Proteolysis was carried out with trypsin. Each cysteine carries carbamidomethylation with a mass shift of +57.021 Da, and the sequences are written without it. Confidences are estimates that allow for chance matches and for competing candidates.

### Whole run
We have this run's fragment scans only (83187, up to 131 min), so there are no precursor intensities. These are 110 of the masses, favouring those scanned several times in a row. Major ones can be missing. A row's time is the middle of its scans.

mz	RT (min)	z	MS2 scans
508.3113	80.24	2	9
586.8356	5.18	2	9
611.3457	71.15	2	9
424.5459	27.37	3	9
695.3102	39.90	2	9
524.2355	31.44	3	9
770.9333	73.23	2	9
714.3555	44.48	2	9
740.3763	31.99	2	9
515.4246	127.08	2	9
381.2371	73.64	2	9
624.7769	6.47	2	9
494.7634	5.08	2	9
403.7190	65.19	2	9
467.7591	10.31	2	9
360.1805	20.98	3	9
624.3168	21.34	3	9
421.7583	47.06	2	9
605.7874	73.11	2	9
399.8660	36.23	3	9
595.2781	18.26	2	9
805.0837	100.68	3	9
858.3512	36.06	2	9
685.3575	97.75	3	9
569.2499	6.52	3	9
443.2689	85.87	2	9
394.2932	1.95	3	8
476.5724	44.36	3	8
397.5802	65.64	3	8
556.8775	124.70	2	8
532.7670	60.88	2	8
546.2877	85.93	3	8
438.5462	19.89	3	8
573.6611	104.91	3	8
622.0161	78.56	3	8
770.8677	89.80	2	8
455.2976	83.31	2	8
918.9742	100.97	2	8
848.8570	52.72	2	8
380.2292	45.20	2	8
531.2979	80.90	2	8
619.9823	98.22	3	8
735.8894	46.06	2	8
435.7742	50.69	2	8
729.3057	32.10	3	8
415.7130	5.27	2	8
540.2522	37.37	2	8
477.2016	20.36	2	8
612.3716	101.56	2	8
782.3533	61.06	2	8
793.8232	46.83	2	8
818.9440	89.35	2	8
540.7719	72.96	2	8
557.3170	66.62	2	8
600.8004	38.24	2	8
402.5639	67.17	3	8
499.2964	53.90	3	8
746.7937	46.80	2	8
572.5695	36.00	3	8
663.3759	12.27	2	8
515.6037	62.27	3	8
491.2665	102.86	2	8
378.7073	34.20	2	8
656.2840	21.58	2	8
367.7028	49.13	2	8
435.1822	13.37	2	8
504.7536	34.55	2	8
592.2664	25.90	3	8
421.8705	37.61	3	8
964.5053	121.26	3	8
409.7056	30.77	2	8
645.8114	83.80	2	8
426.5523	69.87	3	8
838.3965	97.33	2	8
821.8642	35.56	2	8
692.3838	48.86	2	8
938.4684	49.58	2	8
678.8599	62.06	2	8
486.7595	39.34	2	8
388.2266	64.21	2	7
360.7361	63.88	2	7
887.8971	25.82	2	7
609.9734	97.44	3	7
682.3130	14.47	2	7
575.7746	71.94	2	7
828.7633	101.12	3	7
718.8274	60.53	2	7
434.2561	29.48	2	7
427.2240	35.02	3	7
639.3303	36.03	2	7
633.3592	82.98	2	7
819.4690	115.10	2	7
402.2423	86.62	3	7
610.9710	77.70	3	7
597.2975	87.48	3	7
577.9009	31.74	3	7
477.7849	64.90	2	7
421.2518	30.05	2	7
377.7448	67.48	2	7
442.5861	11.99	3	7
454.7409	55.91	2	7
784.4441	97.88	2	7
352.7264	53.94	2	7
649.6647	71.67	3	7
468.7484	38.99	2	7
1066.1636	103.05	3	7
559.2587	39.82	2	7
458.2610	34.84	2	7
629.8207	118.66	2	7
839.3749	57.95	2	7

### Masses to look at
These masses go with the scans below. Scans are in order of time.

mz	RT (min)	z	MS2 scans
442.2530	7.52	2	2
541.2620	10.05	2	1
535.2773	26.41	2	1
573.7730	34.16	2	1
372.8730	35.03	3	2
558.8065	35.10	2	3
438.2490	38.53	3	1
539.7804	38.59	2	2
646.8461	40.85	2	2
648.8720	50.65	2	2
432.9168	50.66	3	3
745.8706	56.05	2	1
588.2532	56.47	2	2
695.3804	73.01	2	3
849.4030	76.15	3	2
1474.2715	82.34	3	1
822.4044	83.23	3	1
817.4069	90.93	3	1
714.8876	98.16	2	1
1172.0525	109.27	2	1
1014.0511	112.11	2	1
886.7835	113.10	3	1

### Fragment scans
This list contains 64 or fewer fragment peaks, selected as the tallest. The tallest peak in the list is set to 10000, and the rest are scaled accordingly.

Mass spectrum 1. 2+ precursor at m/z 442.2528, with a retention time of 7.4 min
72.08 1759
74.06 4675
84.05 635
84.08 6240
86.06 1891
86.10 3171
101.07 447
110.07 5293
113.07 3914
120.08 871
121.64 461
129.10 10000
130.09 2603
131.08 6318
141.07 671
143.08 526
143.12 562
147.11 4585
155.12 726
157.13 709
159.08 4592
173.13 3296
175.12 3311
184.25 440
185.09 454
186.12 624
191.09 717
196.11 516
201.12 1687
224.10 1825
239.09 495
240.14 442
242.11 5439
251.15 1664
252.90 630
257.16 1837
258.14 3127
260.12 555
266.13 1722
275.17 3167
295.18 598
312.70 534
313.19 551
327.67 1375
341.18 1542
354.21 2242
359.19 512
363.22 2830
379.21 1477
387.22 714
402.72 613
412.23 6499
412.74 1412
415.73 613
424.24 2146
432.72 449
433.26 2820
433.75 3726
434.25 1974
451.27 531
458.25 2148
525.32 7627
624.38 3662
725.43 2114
Marked peaks: [(147.11, "y1"), (275.17, "y2"), (412.23, "y3"), (525.32, "y4"), (624.38, "y5"), (312.70, "y5^2"), (725.43, "y6"), (363.22, "y6^2"), (159.08, "b2"), (260.12, "b3"), (359.19, "b4"), (129.10, "y1-H2O"), (130.09, "y1-NH3"), (257.16, "y2-H2O"), (258.14, "y2-NH3"), (354.21, "y6-H2O^2"), (141.07, "b2-H2O"), (242.11, "b3-H2O"), (341.18, "b4-H2O"), (131.08, "a2"), (173.13, "int TV-CO"), (201.12, "int TV"), (251.15, "int IH"), (266.13, "int HQ"), (451.27, "int TVIH"), (72.08, "immonium V"), (74.06, "immonium T"), (84.05, "immonium Q-NH3"), (84.08, "immonium K-NH3"), (86.10, "immonium L/I"), (101.07, "immonium Q"), (110.07, "immonium H")]
Suggested sequence: GTTVIHQK (prob. 99%)

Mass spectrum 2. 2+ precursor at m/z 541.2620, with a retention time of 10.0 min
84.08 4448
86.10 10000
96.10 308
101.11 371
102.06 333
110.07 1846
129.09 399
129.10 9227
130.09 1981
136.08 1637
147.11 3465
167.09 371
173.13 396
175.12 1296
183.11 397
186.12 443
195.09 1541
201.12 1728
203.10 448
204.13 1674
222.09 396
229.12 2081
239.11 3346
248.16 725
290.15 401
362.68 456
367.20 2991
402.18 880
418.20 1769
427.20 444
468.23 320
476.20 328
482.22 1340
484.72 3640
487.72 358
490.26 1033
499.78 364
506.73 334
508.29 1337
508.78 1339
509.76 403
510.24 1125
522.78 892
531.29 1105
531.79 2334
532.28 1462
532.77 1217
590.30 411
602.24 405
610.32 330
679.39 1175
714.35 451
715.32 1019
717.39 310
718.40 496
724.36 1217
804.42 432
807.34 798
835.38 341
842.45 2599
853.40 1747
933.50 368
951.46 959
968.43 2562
Marked peaks: [(147.11, "y1"), (204.13, "y2"), (367.20, "y3"), (482.22, "y4"), (610.32, "y5"), (724.36, "y6"), (362.68, "y6^2"), (853.40, "y7"), (427.20, "y7^2"), (968.43, "y8"), (484.72, "y8^2"), (229.12, "b2"), (715.32, "b6"), (129.10, "y1-H2O"), (130.09, "y1-NH3"), (186.12, "y2-H2O"), (418.20, "y7-H2O^2"), (476.20, "y8-NH3^2"), (201.12, "a2"), (84.08, "immonium K-NH3"), (86.10, "immonium L/I"), (101.11, "immonium K"), (102.06, "immonium E"), (136.08, "immonium Y")]
Suggested sequence: IDENKDYGK (prob. 99%)

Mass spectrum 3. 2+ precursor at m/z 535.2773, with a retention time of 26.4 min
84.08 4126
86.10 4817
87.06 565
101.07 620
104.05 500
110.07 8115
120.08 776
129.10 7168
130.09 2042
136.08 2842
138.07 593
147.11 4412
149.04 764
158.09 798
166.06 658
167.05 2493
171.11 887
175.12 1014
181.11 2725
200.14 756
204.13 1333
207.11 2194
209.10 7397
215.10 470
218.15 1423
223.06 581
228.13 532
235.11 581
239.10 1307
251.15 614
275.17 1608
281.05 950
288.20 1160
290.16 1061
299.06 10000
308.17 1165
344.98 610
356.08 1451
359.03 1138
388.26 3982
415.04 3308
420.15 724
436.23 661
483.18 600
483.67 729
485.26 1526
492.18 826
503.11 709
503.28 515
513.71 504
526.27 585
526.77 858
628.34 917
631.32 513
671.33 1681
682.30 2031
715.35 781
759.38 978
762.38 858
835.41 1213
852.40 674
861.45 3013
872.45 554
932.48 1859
Marked peaks: [(147.11, "y1"), (218.15, "y2"), (275.17, "y3"), (388.26, "y4"), (503.28, "y5"), (762.38, "y7"), (861.45, "y8"), (932.48, "y9"), (209.10, "b2"), (308.17, "b3"), (436.23, "b4"), (682.30, "b6"), (852.40, "b8"), (129.10, "y1-H2O"), (130.09, "y1-NH3"), (200.14, "y2-H2O"), (290.16, "b3-H2O"), (181.11, "a2"), (526.27, "precursor-H2O^2"), (526.77, "precursor-NH3^2"), (171.11, "int AV"), (228.13, "int VQ"), (84.08, "immonium K-NH3"), (86.10, "immonium L/I"), (101.07, "immonium Q"), (104.05, "immonium M"), (110.07, "immonium H")]
Suggested sequence: HAVQMDIGAK (prob. 99%)

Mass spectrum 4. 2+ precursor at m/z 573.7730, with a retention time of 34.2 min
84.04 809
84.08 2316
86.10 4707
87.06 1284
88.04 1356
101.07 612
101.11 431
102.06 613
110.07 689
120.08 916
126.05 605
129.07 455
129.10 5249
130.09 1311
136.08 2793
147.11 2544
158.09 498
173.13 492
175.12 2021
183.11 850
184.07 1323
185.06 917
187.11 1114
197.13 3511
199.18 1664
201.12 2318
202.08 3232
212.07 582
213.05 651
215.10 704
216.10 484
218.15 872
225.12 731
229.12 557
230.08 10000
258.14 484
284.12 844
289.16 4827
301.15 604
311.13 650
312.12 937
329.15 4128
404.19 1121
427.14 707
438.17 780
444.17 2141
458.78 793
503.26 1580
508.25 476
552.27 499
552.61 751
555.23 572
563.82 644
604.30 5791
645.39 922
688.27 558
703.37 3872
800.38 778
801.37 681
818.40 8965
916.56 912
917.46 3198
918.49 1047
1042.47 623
Marked peaks: [(175.12, "y1"), (289.16, "y2"), (404.19, "y3"), (503.26, "y4"), (604.30, "y5"), (703.37, "y6"), (818.40, "y7"), (917.46, "y8"), (230.08, "b2"), (329.15, "b3"), (444.17, "b4"), (158.09, "y1-NH3"), (801.37, "y7-NH3"), (212.07, "b2-H2O"), (213.05, "b2-NH3"), (311.13, "b3-H2O"), (312.12, "b3-NH3"), (427.14, "b4-NH3"), (87.06, "a1"), (202.08, "a2"), (301.15, "a3"), (173.13, "int VT-CO"), (183.11, "int VT-H2O"), (187.11, "int DV-CO"), (201.12, "int VT"), (215.10, "int DV"), (88.04, "immonium D")]
Suggested sequence: NDVDVTVDNR (prob. 99%)

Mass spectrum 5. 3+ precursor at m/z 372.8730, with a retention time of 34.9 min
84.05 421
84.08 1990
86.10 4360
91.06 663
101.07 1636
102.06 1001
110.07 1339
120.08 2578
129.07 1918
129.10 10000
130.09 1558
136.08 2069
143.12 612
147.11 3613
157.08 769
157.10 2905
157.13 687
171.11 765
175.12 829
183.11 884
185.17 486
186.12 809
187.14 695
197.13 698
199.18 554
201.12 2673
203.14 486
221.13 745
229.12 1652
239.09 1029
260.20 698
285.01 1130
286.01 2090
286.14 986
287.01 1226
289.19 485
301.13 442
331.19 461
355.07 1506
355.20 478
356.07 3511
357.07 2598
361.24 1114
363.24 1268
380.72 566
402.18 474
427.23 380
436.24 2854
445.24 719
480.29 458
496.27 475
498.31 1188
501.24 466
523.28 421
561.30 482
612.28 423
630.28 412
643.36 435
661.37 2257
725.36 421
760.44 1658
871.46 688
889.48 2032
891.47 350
Marked peaks: [(147.11, "y1"), (260.20, "y2"), (361.24, "y3"), (498.31, "y4"), (661.37, "y5"), (331.19, "y5^2"), (760.44, "y6"), (380.72, "y6^2"), (889.48, "y7"), (445.24, "y7^2"), (523.28, "y9^2"), (129.07, "b2"), (129.10, "y1-H2O"), (130.09, "y1-NH3"), (480.29, "y4-H2O"), (643.36, "y5-H2O"), (871.46, "y7-H2O"), (436.24, "y7-H2O^2"), (101.07, "a2"), (286.14, "int GVE"), (402.18, "int YHT"), (501.24, "int VYHT"), (84.05, "immonium E-H2O"), (84.08, "immonium K-NH3"), (86.10, "immonium L/I"), (102.06, "immonium E"), (110.07, "immonium H"), (136.08, "immonium Y")]
Suggested sequence: AGVEVYHTLK (prob. 99%)

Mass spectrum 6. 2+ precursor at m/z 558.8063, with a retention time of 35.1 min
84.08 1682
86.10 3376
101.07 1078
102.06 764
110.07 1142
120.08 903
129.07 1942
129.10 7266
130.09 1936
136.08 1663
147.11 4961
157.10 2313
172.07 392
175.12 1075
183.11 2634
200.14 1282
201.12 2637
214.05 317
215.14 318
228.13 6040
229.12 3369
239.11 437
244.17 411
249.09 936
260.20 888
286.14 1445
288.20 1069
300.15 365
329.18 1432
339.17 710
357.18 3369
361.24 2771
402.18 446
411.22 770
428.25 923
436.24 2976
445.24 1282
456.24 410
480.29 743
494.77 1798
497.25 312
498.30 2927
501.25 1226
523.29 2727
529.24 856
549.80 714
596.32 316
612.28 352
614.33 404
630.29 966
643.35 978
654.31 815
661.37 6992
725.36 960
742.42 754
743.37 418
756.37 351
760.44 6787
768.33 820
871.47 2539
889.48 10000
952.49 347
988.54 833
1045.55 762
Same neutral mass as scan 5, at another charge and at about the same time. Recurring here: that scan's y2, y3, y4, y5, y6, y7, y7^2 and y9^2.
Marked peaks: [(147.11, "y1"), (260.20, "y2"), (361.24, "y3"), (498.30, "y4"), (661.37, "y5"), (760.44, "y6"), (889.48, "y7"), (445.24, "y7^2"), (988.54, "y8"), (494.77, "y8^2"), (523.29, "y9^2"), (129.07, "b2"), (228.13, "b3"), (357.18, "b4"), (456.24, "b5"), (756.37, "b7"), (129.10, "y1-H2O"), (130.09, "y1-NH3"), (480.29, "y4-H2O"), (643.35, "y5-H2O"), (742.42, "y6-H2O"), (871.47, "y7-H2O"), (436.24, "y7-H2O^2"), (339.17, "b4-H2O"), (952.49, "b9-H2O"), (101.07, "a2"), (200.14, "a3"), (329.18, "a4"), (428.25, "a5"), (549.80, "precursor-H2O^2"), (157.10, "int GV"), (201.12, "int VE-CO"), (215.14, "int TL"), (229.12, "int VE"), (239.11, "int HT"), (286.14, "int GVE"), (402.18, "int YHT"), (501.25, "int VYHT"), (529.24, "int EVYH"), (84.08, "immonium K-NH3"), (86.10, "immonium L/I"), (102.06, "immonium E"), (110.07, "immonium H"), (136.08, "immonium Y")]
Suggested sequence: AGVEVYHTLK (prob. 99%)

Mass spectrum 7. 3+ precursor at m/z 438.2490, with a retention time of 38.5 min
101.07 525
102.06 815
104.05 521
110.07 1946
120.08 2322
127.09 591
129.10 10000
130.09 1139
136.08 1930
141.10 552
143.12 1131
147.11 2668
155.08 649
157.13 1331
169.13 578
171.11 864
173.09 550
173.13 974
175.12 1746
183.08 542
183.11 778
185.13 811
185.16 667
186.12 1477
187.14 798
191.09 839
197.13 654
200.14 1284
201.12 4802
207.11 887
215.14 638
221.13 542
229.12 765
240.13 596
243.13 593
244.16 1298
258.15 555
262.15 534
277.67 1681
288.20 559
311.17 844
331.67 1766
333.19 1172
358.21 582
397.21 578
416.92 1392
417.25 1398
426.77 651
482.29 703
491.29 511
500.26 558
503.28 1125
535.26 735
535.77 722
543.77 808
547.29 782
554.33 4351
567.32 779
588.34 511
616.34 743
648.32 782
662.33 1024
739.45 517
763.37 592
Marked peaks: [(147.11, "y1"), (244.16, "y2"), (358.21, "y3"), (554.33, "y5"), (277.67, "y5^2"), (739.45, "y7"), (426.77, "y8^2"), (491.29, "y9^2"), (129.10, "y1-H2O"), (130.09, "y1-NH3"), (482.29, "y9-H2O^2"), (155.08, "b2-CH4SO"), (397.21, "b4-CH4SO"), (191.09, "a2"), (416.92, "precursor-CH4SO^3"), (311.17, "int PVN"), (102.06, "immonium E"), (104.05, "immonium M"), (417.25, "precursor-CH4SO^3 M+1")]
Suggested sequence: M[Oxidation]AIELGKPVNPK (prob. 99%)

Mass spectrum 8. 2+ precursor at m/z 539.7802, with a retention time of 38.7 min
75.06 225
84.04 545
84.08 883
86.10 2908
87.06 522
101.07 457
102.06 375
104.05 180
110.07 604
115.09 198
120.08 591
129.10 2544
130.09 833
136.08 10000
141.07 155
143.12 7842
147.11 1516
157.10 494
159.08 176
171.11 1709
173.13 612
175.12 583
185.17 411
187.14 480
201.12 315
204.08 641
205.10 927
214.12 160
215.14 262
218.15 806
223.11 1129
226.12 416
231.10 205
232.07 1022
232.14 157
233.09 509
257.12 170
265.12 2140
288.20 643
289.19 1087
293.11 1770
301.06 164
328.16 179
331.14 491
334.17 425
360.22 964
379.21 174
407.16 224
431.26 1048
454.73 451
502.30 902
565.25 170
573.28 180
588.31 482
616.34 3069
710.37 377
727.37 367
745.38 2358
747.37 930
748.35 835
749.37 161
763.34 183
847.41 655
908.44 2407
Marked peaks: [(147.11, "y1"), (218.15, "y2"), (289.19, "y3"), (360.22, "y4"), (431.26, "y5"), (502.30, "y6"), (616.34, "y7"), (745.38, "y8"), (908.44, "y9"), (454.73, "y9^2"), (171.11, "b2"), (334.17, "b3"), (129.10, "y1-H2O"), (130.09, "y1-NH3"), (201.12, "y2-NH3"), (727.37, "y8-H2O"), (143.12, "a2"), (214.12, "int AAA"), (257.12, "int NAA"), (265.12, "int YE-CO"), (293.11, "int YE"), (407.16, "int YEN"), (84.04, "immonium E-H2O"), (84.08, "immonium K-NH3"), (86.10, "immonium L/I"), (87.06, "immonium N"), (102.06, "immonium E"), (136.08, "immonium Y")]
Suggested sequence: GIYENAAAAAK (prob. 99%)

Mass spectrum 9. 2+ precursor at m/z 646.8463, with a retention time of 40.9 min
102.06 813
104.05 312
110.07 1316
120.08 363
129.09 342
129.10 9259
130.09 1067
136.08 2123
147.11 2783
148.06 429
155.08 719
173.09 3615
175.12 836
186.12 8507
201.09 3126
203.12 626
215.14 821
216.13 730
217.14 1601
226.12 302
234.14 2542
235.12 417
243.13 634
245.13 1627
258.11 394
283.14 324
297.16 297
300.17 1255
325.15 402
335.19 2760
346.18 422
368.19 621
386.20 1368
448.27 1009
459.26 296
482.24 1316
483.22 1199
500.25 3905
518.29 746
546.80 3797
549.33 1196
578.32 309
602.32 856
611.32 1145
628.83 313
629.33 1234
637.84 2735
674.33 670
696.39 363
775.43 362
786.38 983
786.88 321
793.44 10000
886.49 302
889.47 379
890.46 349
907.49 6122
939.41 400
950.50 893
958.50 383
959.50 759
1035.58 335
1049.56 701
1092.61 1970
Marked peaks: [(147.11, "y1"), (234.14, "y2"), (335.19, "y3"), (448.27, "y4"), (549.33, "y5"), (696.39, "y6"), (793.44, "y7"), (907.49, "y8"), (1035.58, "y9"), (518.29, "y9^2"), (1092.61, "y10"), (546.80, "y10^2"), (611.32, "y11^2"), (201.09, "b2"), (258.11, "b3"), (386.20, "b4"), (500.25, "b5"), (958.50, "b9"), (129.10, "y1-H2O"), (130.09, "y1-NH3"), (216.13, "y2-H2O"), (775.43, "y7-H2O"), (889.47, "y8-H2O"), (890.46, "y8-NH3"), (602.32, "y11-H2O^2"), (368.19, "b4-H2O"), (482.24, "b5-H2O"), (483.22, "b5-NH3"), (173.09, "a2"), (637.84, "precursor-H2O^2"), (186.12, "int GK"), (215.14, "int TL"), (300.17, "int GKN"), (346.18, "int PFT"), (459.26, "int PFTL"), (102.06, "immonium E"), (120.08, "immonium F")]
Suggested sequence: AEGKNPFTLTSK (prob. 99%)

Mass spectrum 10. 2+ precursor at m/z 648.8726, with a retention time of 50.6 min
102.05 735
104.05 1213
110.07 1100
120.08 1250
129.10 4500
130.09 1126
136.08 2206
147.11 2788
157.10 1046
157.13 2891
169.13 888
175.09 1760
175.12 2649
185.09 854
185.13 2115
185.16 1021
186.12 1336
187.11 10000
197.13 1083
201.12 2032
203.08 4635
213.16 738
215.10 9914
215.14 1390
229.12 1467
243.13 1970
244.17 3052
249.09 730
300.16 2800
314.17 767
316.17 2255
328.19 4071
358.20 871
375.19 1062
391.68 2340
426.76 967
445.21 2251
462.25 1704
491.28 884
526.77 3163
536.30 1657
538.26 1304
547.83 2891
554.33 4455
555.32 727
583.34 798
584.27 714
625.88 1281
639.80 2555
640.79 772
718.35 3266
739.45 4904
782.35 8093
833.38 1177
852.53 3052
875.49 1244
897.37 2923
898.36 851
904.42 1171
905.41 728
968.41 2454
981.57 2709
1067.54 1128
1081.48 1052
Compared with scan 7, the neutral mass is about 15.99 Da lighter. Shared peaks include scan 7's y1, y2, y3, y5, y7 and y8^2.
Marked peaks: [(147.11, "y1"), (244.17, "y2"), (358.20, "y3"), (554.33, "y5"), (739.45, "y7"), (852.53, "y8"), (426.76, "y8^2"), (981.57, "y9"), (547.83, "y10^2"), (203.08, "b2"), (316.17, "b3"), (445.21, "b4"), (129.10, "y1-H2O"), (130.09, "y1-NH3"), (175.09, "a2"), (300.16, "int ELG"), (102.05, "immonium E"), (104.05, "immonium M")]
Suggested sequence: MAIELGKPVNPK (prob. 99%)
Probably mixed in: DVLADPM[Oxidation]YNNK [z=2] - b2 215.10, b3 328.19, y4 538.26, y6 782.35, y7 897.37, y8 968.41

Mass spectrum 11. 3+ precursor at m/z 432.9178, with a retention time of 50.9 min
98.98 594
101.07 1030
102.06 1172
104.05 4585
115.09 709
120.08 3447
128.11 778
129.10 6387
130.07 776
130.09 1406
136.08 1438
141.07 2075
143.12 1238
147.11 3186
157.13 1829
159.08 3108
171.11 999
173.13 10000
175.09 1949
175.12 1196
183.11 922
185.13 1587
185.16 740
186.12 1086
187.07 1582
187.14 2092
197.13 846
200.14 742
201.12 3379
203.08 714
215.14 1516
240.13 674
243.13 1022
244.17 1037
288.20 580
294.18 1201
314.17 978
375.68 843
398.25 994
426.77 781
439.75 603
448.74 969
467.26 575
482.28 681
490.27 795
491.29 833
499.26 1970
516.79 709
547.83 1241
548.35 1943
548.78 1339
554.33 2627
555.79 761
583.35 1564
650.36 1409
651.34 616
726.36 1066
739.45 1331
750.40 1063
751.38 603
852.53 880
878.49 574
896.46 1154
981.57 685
The same neutral mass as scan 10, at another charge and at about the same time. The peaks in common include scan 10's y1, y2, y5, y7, y8, y8^2, y9 and y10^2.
Marked peaks: [(147.11, "y1"), (244.17, "y2"), (554.33, "y5"), (739.45, "y7"), (852.53, "y8"), (426.77, "y8^2"), (981.57, "y9"), (491.29, "y9^2"), (547.83, "y10^2"), (583.35, "y11^2"), (203.08, "b2"), (129.10, "y1-H2O"), (130.09, "y1-NH3"), (482.28, "y9-H2O^2"), (175.09, "a2"), (314.17, "int AIE"), (102.06, "immonium E"), (104.05, "immonium M")]
Suggested sequence: MAIELGKPVNPK (prob. 99%)

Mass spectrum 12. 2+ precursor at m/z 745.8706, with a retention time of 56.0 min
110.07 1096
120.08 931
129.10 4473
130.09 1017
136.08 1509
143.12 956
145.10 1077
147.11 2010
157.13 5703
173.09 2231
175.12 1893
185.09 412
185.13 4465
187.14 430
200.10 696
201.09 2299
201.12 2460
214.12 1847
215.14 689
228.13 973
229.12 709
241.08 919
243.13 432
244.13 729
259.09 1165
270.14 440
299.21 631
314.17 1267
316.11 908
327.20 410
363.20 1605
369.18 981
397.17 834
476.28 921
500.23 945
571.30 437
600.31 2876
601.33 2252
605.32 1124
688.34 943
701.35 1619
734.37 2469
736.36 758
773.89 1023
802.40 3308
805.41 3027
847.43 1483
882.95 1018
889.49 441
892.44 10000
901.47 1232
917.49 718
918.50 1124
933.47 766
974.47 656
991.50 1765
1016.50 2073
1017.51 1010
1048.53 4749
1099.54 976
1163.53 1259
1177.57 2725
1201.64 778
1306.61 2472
Marked peaks: [(175.12, "y1"), (363.20, "y3"), (476.28, "y4"), (605.32, "y5"), (734.37, "y6"), (805.41, "y7"), (892.44, "y8"), (991.50, "y9"), (1048.53, "y10"), (1177.57, "y11"), (1306.61, "y12"), (185.13, "b2"), (314.17, "b3"), (500.23, "b5"), (974.47, "y9-NH3"), (701.35, "y13-H2O^2"), (157.13, "a2"), (173.09, "int AE-CO"), (201.09, "int AE"), (201.12, "int IS"), (215.14, "int IE-CO"), (241.08, "int EE-H2O"), (243.13, "int IE"), (244.13, "int GVS"), (259.09, "int EE"), (316.11, "int EEG")]
Suggested sequence: AIEEGVSAEEISTR (prob. 99%)
Probably mixed in: GGVIM[Oxidation]DVTTPEQAR [z=2] - b3 214.12, b4 327.20, y5 600.31, b7 688.34, y7 802.40, y8 901.47, y9 1016.50, y10 1163.53

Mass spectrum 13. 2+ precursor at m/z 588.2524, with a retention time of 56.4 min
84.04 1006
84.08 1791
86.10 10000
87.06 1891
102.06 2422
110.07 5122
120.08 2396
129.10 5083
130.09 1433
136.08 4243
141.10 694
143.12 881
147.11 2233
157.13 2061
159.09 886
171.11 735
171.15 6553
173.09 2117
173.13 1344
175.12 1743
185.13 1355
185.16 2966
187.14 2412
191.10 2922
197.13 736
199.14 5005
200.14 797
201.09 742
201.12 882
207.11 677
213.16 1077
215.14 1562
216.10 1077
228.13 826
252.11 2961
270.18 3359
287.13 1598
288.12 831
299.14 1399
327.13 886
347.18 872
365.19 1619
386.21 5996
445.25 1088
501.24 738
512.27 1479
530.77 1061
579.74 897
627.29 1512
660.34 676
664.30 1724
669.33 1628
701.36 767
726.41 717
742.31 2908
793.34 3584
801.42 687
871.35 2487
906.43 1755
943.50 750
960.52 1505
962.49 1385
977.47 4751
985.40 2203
Marked peaks: [(191.10, "y2"), (252.11, "b2"), (365.19, "b3"), (627.29, "b5"), (742.31, "b6"), (871.35, "b7"), (985.40, "b8"), (173.09, "y2-H2O"), (287.13, "y3-H2O"), (288.12, "y3-NH3"), (347.18, "b3-H2O"), (579.74, "precursor-NH3^2"), (84.04, "immonium E-H2O"), (86.10, "immonium L/I"), (87.06, "immonium N"), (102.06, "immonium E"), (110.07, "immonium H"), (120.08, "immonium F")]
Suggested sequence: HNLFDDENTA (prob. 99%)

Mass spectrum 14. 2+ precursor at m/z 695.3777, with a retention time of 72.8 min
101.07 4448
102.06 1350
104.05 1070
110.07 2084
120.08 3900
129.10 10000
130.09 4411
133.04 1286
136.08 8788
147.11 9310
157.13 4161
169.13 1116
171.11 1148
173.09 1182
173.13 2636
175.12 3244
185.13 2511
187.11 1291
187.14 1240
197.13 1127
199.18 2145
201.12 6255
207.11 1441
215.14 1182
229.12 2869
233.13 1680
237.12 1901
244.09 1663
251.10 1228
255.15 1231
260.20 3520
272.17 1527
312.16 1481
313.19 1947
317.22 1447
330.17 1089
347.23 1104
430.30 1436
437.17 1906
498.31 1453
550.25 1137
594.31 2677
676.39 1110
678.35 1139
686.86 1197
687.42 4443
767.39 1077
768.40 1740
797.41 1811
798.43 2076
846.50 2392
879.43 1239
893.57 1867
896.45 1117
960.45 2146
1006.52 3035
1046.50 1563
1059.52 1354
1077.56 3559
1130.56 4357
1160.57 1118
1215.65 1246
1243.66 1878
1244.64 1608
Marked peaks: [(147.11, "y1"), (260.20, "y2"), (347.23, "y3"), (676.39, "y6"), (846.50, "y8"), (1006.52, "y9"), (1077.56, "y10"), (185.13, "b2"), (313.19, "b3"), (1130.56, "b11"), (1243.66, "b12"), (129.10, "y1-H2O"), (130.09, "y1-NH3"), (594.31, "y11-H2O^2"), (157.13, "a2"), (1215.65, "a12"), (686.86, "precursor-NH3^2"), (312.16, "int EVT-H2O"), (330.17, "int EVT"), (101.07, "immonium Q"), (102.06, "immonium E"), (133.04, "immonium C(cam)")]
Suggested sequence: ALQACGIEVTSIK (prob. 90%)

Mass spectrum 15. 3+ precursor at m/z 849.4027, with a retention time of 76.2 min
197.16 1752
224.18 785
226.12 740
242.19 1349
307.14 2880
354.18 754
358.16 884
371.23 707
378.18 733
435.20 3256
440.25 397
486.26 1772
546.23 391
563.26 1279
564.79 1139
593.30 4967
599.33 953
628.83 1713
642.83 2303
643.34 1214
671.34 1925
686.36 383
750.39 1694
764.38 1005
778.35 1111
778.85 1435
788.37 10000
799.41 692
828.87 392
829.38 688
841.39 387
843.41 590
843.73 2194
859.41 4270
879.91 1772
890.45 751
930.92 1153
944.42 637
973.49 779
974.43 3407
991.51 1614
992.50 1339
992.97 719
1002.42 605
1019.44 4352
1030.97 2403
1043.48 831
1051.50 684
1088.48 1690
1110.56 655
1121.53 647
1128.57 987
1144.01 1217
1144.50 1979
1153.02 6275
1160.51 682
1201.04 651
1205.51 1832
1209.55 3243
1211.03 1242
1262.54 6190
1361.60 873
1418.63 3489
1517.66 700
Marked peaks: [(307.14, "y2"), (378.18, "y3"), (435.20, "y4"), (563.26, "y5"), (788.37, "y7"), (859.41, "y8"), (1019.44, "y9"), (1205.51, "y10"), (1262.54, "y11"), (1361.60, "y12"), (1418.63, "y13"), (778.35, "y14^2"), (828.87, "y15^2"), (930.92, "y17^2"), (974.43, "y18^2"), (1030.97, "y19^2"), (1088.48, "y20^2"), (1153.02, "y21^2"), (1209.55, "y22^2"), (242.19, "b2"), (371.23, "b3"), (486.26, "b4"), (599.33, "b5"), (890.45, "b8"), (991.51, "b9"), (1128.57, "b10"), (564.79, "b10^2"), (593.30, "b11^2"), (642.83, "b12^2"), (671.34, "b13^2"), (764.38, "b14^2"), (879.91, "b16^2"), (546.23, "y5-NH3"), (1002.42, "y9-NH3"), (1144.01, "y21-H2O^2"), (1144.50, "y21-NH3^2"), (1201.04, "y22-NH3^2"), (224.18, "b2-H2O"), (973.49, "b9-H2O"), (1110.56, "b10-H2O"), (843.41, "precursor-H2O^3"), (843.73, "precursor-NH3^3"), (226.12, "int PQ"), (354.18, "int PQQ"), (358.16, "int IED"), (778.85, "y14^2 M+1"), (829.38, "y15^2 M+1")]
Suggested sequence: KIEDISGFTHGVGWCAPQQGACK (prob. 99%)

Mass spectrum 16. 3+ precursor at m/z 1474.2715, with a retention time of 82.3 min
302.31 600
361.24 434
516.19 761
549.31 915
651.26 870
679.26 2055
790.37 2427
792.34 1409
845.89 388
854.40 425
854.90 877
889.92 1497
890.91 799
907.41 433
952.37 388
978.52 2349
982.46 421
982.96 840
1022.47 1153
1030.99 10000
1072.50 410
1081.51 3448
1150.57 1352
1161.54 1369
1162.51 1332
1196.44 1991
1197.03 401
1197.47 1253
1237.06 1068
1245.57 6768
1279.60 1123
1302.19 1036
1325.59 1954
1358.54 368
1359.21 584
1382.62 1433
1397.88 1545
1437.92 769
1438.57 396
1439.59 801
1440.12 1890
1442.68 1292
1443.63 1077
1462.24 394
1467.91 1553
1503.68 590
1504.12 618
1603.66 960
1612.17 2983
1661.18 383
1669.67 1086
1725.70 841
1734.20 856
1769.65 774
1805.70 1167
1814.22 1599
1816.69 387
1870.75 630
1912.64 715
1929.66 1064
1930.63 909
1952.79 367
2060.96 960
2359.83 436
Marked peaks: [(361.24, "y3"), (549.31, "y5"), (978.52, "y8"), (1150.57, "y10"), (1279.60, "y11"), (1442.68, "y12"), (790.37, "y13^2"), (854.40, "y14^2"), (889.92, "y15^2"), (982.46, "y17^2"), (2060.96, "y18"), (1030.99, "y18^2"), (1081.51, "y19^2"), (1161.54, "y20^2"), (1197.03, "y21^2"), (1245.57, "y22^2"), (1325.59, "y23^2"), (1382.62, "y24^2"), (1503.68, "y26^2"), (1612.17, "y28^2"), (1669.67, "y29^2"), (1734.20, "y30^2"), (1814.22, "y31^2"), (1870.75, "y32^2"), (516.19, "b5"), (679.26, "b6"), (792.34, "b7"), (952.37, "b8"), (1196.44, "b10"), (1769.65, "b15"), (1929.66, "b16"), (845.89, "y14-NH3^2"), (1022.47, "y18-NH3^2"), (1072.50, "y19-H2O^2"), (1237.06, "y22-NH3^2"), (1603.66, "y28-NH3^2"), (1661.18, "y29-NH3^2"), (1725.70, "y30-NH3^2"), (1805.70, "y31-NH3^2"), (1912.64, "b16-NH3"), (651.26, "a6"), (1467.91, "precursor-NH3^3"), (854.90, "y14^2 M+1"), (982.96, "y17^2 M+1")]
Suggested sequence: LDDGDYLCEDGCQNNCPACTPGQAQHYEGDRLCGMLTK at M+2 (prob. 99%)

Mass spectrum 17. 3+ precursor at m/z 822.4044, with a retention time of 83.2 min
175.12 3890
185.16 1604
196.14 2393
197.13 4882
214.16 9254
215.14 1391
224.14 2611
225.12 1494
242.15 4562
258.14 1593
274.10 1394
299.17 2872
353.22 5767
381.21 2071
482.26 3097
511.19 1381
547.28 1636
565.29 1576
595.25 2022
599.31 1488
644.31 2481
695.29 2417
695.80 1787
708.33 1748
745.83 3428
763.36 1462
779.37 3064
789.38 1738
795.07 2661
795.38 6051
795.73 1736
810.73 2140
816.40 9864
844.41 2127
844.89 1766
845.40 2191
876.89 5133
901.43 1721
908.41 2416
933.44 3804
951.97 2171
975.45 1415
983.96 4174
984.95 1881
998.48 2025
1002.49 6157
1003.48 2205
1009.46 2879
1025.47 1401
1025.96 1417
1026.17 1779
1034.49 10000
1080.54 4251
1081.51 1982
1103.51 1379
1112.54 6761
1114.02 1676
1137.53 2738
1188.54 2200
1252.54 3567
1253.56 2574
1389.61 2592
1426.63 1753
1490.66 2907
Marked peaks: [(175.12, "y1"), (595.25, "y5"), (708.33, "y6"), (779.37, "y7"), (908.41, "y8"), (1009.46, "y9"), (1137.53, "y10"), (1252.54, "y11"), (1389.61, "y12"), (695.29, "y12^2"), (1490.66, "y13"), (745.83, "y13^2"), (876.89, "y15^2"), (933.44, "y16^2"), (983.96, "y17^2"), (1034.49, "y18^2"), (1112.54, "y20^2"), (242.15, "b2"), (299.17, "b3"), (844.41, "y8-CH4SO"), (1188.54, "y11-CH4SO"), (951.97, "y17-CH4SO^2"), (975.45, "y17-NH3^2"), (1002.49, "y18-CH4SO^2"), (1025.47, "y18-H2O^2"), (1025.96, "y18-NH3^2"), (1080.54, "y20-CH4SO^2"), (1103.51, "y20-H2O^2"), (224.14, "b2-H2O"), (225.12, "b2-NH3"), (381.21, "b4-NH3"), (482.26, "b5-NH3"), (214.16, "a2"), (816.40, "precursor-H2O^3"), (197.13, "int TL-H2O"), (215.14, "int TL"), (258.14, "int GVT")]
Suggested sequence: QLGVTTLYVTHDQTEALTM[Oxidation]GDR (prob. 99%)

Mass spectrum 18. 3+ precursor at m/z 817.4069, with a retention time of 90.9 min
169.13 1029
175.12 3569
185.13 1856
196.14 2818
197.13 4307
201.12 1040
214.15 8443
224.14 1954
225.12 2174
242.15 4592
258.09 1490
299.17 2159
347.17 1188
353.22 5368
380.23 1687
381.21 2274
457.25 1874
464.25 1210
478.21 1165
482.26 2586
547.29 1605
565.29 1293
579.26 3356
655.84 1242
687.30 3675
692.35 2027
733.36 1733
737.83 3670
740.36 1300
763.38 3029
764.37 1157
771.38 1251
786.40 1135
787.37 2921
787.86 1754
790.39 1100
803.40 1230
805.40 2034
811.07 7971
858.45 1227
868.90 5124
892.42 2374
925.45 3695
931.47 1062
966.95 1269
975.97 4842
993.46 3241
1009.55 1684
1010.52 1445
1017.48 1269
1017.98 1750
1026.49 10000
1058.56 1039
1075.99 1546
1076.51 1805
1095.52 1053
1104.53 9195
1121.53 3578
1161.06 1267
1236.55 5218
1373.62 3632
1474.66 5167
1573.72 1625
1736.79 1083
Marked peaks: [(175.12, "y1"), (347.17, "y3"), (478.21, "y4"), (579.26, "y5"), (692.35, "y6"), (763.38, "y7"), (892.42, "y8"), (993.46, "y9"), (1121.53, "y10"), (1236.55, "y11"), (1373.62, "y12"), (687.30, "y12^2"), (1474.66, "y13"), (737.83, "y13^2"), (1573.72, "y14"), (787.37, "y14^2"), (1736.79, "y15"), (868.90, "y15^2"), (925.45, "y16^2"), (975.97, "y17^2"), (1026.49, "y18^2"), (1104.53, "y20^2"), (1161.06, "y21^2"), (242.15, "b2"), (299.17, "b3"), (966.95, "y17-H2O^2"), (1017.48, "y18-H2O^2"), (1017.98, "y18-NH3^2"), (1095.52, "y20-H2O^2"), (224.14, "b2-H2O"), (225.12, "b2-NH3"), (380.23, "b4-H2O"), (381.21, "b4-NH3"), (482.26, "b5-NH3"), (655.84, "b12-H2O^2"), (214.15, "a2"), (811.07, "precursor-H2O^3"), (185.13, "int AL"), (201.12, "int VT")]
Suggested sequence: QLGVTTLYVTHDQTEALTMGDR at M+1 (prob. 99%)

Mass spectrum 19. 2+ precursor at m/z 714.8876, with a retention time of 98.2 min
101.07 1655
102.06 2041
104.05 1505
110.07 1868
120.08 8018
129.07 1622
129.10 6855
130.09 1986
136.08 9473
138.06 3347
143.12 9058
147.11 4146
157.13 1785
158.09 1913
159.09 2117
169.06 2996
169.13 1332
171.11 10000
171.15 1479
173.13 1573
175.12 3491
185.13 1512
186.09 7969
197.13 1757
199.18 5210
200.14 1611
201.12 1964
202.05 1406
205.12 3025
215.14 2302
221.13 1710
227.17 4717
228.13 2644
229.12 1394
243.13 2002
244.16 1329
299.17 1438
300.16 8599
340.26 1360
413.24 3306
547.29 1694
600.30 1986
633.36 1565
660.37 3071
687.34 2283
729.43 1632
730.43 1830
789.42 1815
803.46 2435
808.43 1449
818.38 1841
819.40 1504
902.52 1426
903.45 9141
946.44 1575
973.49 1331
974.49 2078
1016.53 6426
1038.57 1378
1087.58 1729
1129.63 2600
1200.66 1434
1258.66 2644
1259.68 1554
Marked peaks: [(205.12, "y2"), (547.29, "y5"), (660.37, "y6"), (789.42, "y7"), (903.45, "y8"), (1016.53, "y9"), (1258.66, "y11"), (171.11, "b2"), (300.16, "b3"), (413.24, "b4"), (143.12, "a2"), (102.06, "immonium E")]
Suggested sequence: AVELLNELRGESV (prob. 99%)

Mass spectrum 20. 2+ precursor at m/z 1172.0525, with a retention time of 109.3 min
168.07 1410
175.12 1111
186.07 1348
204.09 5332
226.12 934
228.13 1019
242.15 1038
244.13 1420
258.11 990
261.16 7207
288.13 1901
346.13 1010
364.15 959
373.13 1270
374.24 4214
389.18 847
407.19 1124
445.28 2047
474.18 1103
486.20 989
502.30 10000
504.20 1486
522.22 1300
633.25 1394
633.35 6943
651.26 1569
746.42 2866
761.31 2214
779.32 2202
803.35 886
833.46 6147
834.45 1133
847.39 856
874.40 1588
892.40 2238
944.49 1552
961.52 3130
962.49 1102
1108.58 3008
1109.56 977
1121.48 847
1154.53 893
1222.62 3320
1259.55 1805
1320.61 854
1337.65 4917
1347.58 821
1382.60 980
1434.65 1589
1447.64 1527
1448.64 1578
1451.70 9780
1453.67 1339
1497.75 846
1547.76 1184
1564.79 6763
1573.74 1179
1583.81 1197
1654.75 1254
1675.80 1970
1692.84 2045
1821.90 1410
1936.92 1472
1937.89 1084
Marked peaks: [(261.16, "y2"), (374.24, "y3"), (445.28, "y4"), (502.30, "y5"), (633.35, "y6"), (746.42, "y7"), (833.46, "y8"), (961.52, "y9"), (1108.58, "y10"), (1222.62, "y11"), (1337.65, "y12"), (1451.70, "y13"), (1564.79, "y14"), (1692.84, "y15"), (1821.90, "y16"), (1936.92, "y17"), (407.19, "b4"), (522.22, "b5"), (651.26, "b6"), (779.32, "b7"), (892.40, "b8"), (1121.48, "b10"), (1382.60, "b12"), (244.13, "y2-NH3"), (944.49, "y9-NH3"), (1320.61, "y12-NH3"), (1434.65, "y13-NH3"), (1547.76, "y14-NH3"), (1675.80, "y15-NH3"), (288.13, "b3-H2O"), (389.18, "b4-H2O"), (504.20, "b5-H2O"), (633.25, "b6-H2O"), (761.31, "b7-H2O"), (874.40, "b8-H2O"), (228.13, "int LN"), (242.15, "int QL"), (258.11, "int EQ"), (364.15, "int FTD"), (373.13, "int DEQ"), (474.18, "int TDEQ")]
Suggested sequence: ASFTDEQLNDNFQSLMGAINK (prob. 99%)

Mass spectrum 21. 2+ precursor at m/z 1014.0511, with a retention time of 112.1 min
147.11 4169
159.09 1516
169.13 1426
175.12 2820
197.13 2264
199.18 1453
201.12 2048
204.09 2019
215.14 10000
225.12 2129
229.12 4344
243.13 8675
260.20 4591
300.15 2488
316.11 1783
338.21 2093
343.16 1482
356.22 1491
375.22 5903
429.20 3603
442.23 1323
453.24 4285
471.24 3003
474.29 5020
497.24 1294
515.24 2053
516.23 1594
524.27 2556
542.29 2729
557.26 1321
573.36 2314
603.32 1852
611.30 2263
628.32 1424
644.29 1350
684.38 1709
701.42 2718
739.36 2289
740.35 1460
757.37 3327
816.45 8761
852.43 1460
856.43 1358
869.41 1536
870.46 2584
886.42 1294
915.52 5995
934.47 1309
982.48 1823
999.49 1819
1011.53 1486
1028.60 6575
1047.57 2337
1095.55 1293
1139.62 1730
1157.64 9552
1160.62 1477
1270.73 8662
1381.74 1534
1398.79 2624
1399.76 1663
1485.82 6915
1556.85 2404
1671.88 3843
Marked peaks: [(147.11, "y1"), (260.20, "y2"), (375.22, "y3"), (474.29, "y4"), (573.36, "y5"), (701.42, "y6"), (816.45, "y7"), (915.52, "y8"), (1028.60, "y9"), (1157.64, "y10"), (1270.73, "y11"), (1398.79, "y12"), (1485.82, "y13"), (1556.85, "y14"), (1671.88, "y15"), (243.13, "b2"), (356.22, "b3"), (471.24, "b4"), (542.29, "b5"), (757.37, "b7"), (870.46, "b8"), (225.12, "b2-H2O"), (338.21, "b3-H2O"), (453.24, "b4-H2O"), (524.27, "b5-H2O"), (611.30, "b6-H2O"), (739.36, "b7-H2O"), (740.35, "b7-NH3"), (982.48, "b9-NH3"), (1095.55, "b10-NH3"), (215.14, "a2"), (201.12, "int ID-CO"), (229.12, "int ID"), (300.15, "int IDA"), (343.16, "int VDQ"), (442.23, "int VDQV")]
Suggested sequence: EIIDASQLELVDQVVDIK (prob. 99%)

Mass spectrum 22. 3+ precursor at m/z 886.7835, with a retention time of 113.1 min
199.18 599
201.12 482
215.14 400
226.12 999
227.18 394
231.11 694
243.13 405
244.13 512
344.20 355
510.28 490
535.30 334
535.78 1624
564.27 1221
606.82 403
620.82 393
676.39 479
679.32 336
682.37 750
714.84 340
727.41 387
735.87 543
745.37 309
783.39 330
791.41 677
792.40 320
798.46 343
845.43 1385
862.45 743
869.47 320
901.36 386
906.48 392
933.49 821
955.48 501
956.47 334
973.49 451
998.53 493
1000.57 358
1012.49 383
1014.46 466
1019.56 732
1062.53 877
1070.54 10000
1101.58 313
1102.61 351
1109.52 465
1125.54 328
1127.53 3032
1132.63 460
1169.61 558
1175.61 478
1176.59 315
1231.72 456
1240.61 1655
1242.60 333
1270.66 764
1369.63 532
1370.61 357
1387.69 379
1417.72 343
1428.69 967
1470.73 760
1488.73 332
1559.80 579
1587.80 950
Marked peaks: no ion series assigned
Suggested sequence: no reliable match

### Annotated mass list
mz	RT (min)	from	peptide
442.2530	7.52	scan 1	GTTVIHQK
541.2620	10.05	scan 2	IDENKDYGK
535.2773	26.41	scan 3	HAVQMDIGAK
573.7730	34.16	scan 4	NDVDVTVDNR
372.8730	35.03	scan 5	AGVEVYHTLK
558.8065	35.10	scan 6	AGVEVYHTLK
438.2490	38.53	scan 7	M[Oxidation]AIELGKPVNPK
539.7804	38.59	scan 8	GIYENAAAAAK
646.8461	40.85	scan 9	AEGKNPFTLTSK
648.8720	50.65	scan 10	MAIELGKPVNPK
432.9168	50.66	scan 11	MAIELGKPVNPK
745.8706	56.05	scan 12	AIEEGVSAEEISTR
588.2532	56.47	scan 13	HNLFDDENTA
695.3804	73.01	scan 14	ALQACGIEVTSIK
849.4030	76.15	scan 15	KIEDISGFTHGVGWCAPQQGACK
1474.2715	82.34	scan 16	LDDGDYLCEDGCQNNCPACTPGQAQHYEGDRLCGMLTK at M+2
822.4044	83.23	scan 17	QLGVTTLYVTHDQTEALTM[Oxidation]GDR
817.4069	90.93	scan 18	QLGVTTLYVTHDQTEALTMGDR at M+1
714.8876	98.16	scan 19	AVELLNELRGESV
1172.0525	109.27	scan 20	ASFTDEQLNDNFQSLMGAINK
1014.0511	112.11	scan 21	EIIDASQLELVDQVVDIK
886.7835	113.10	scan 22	unknown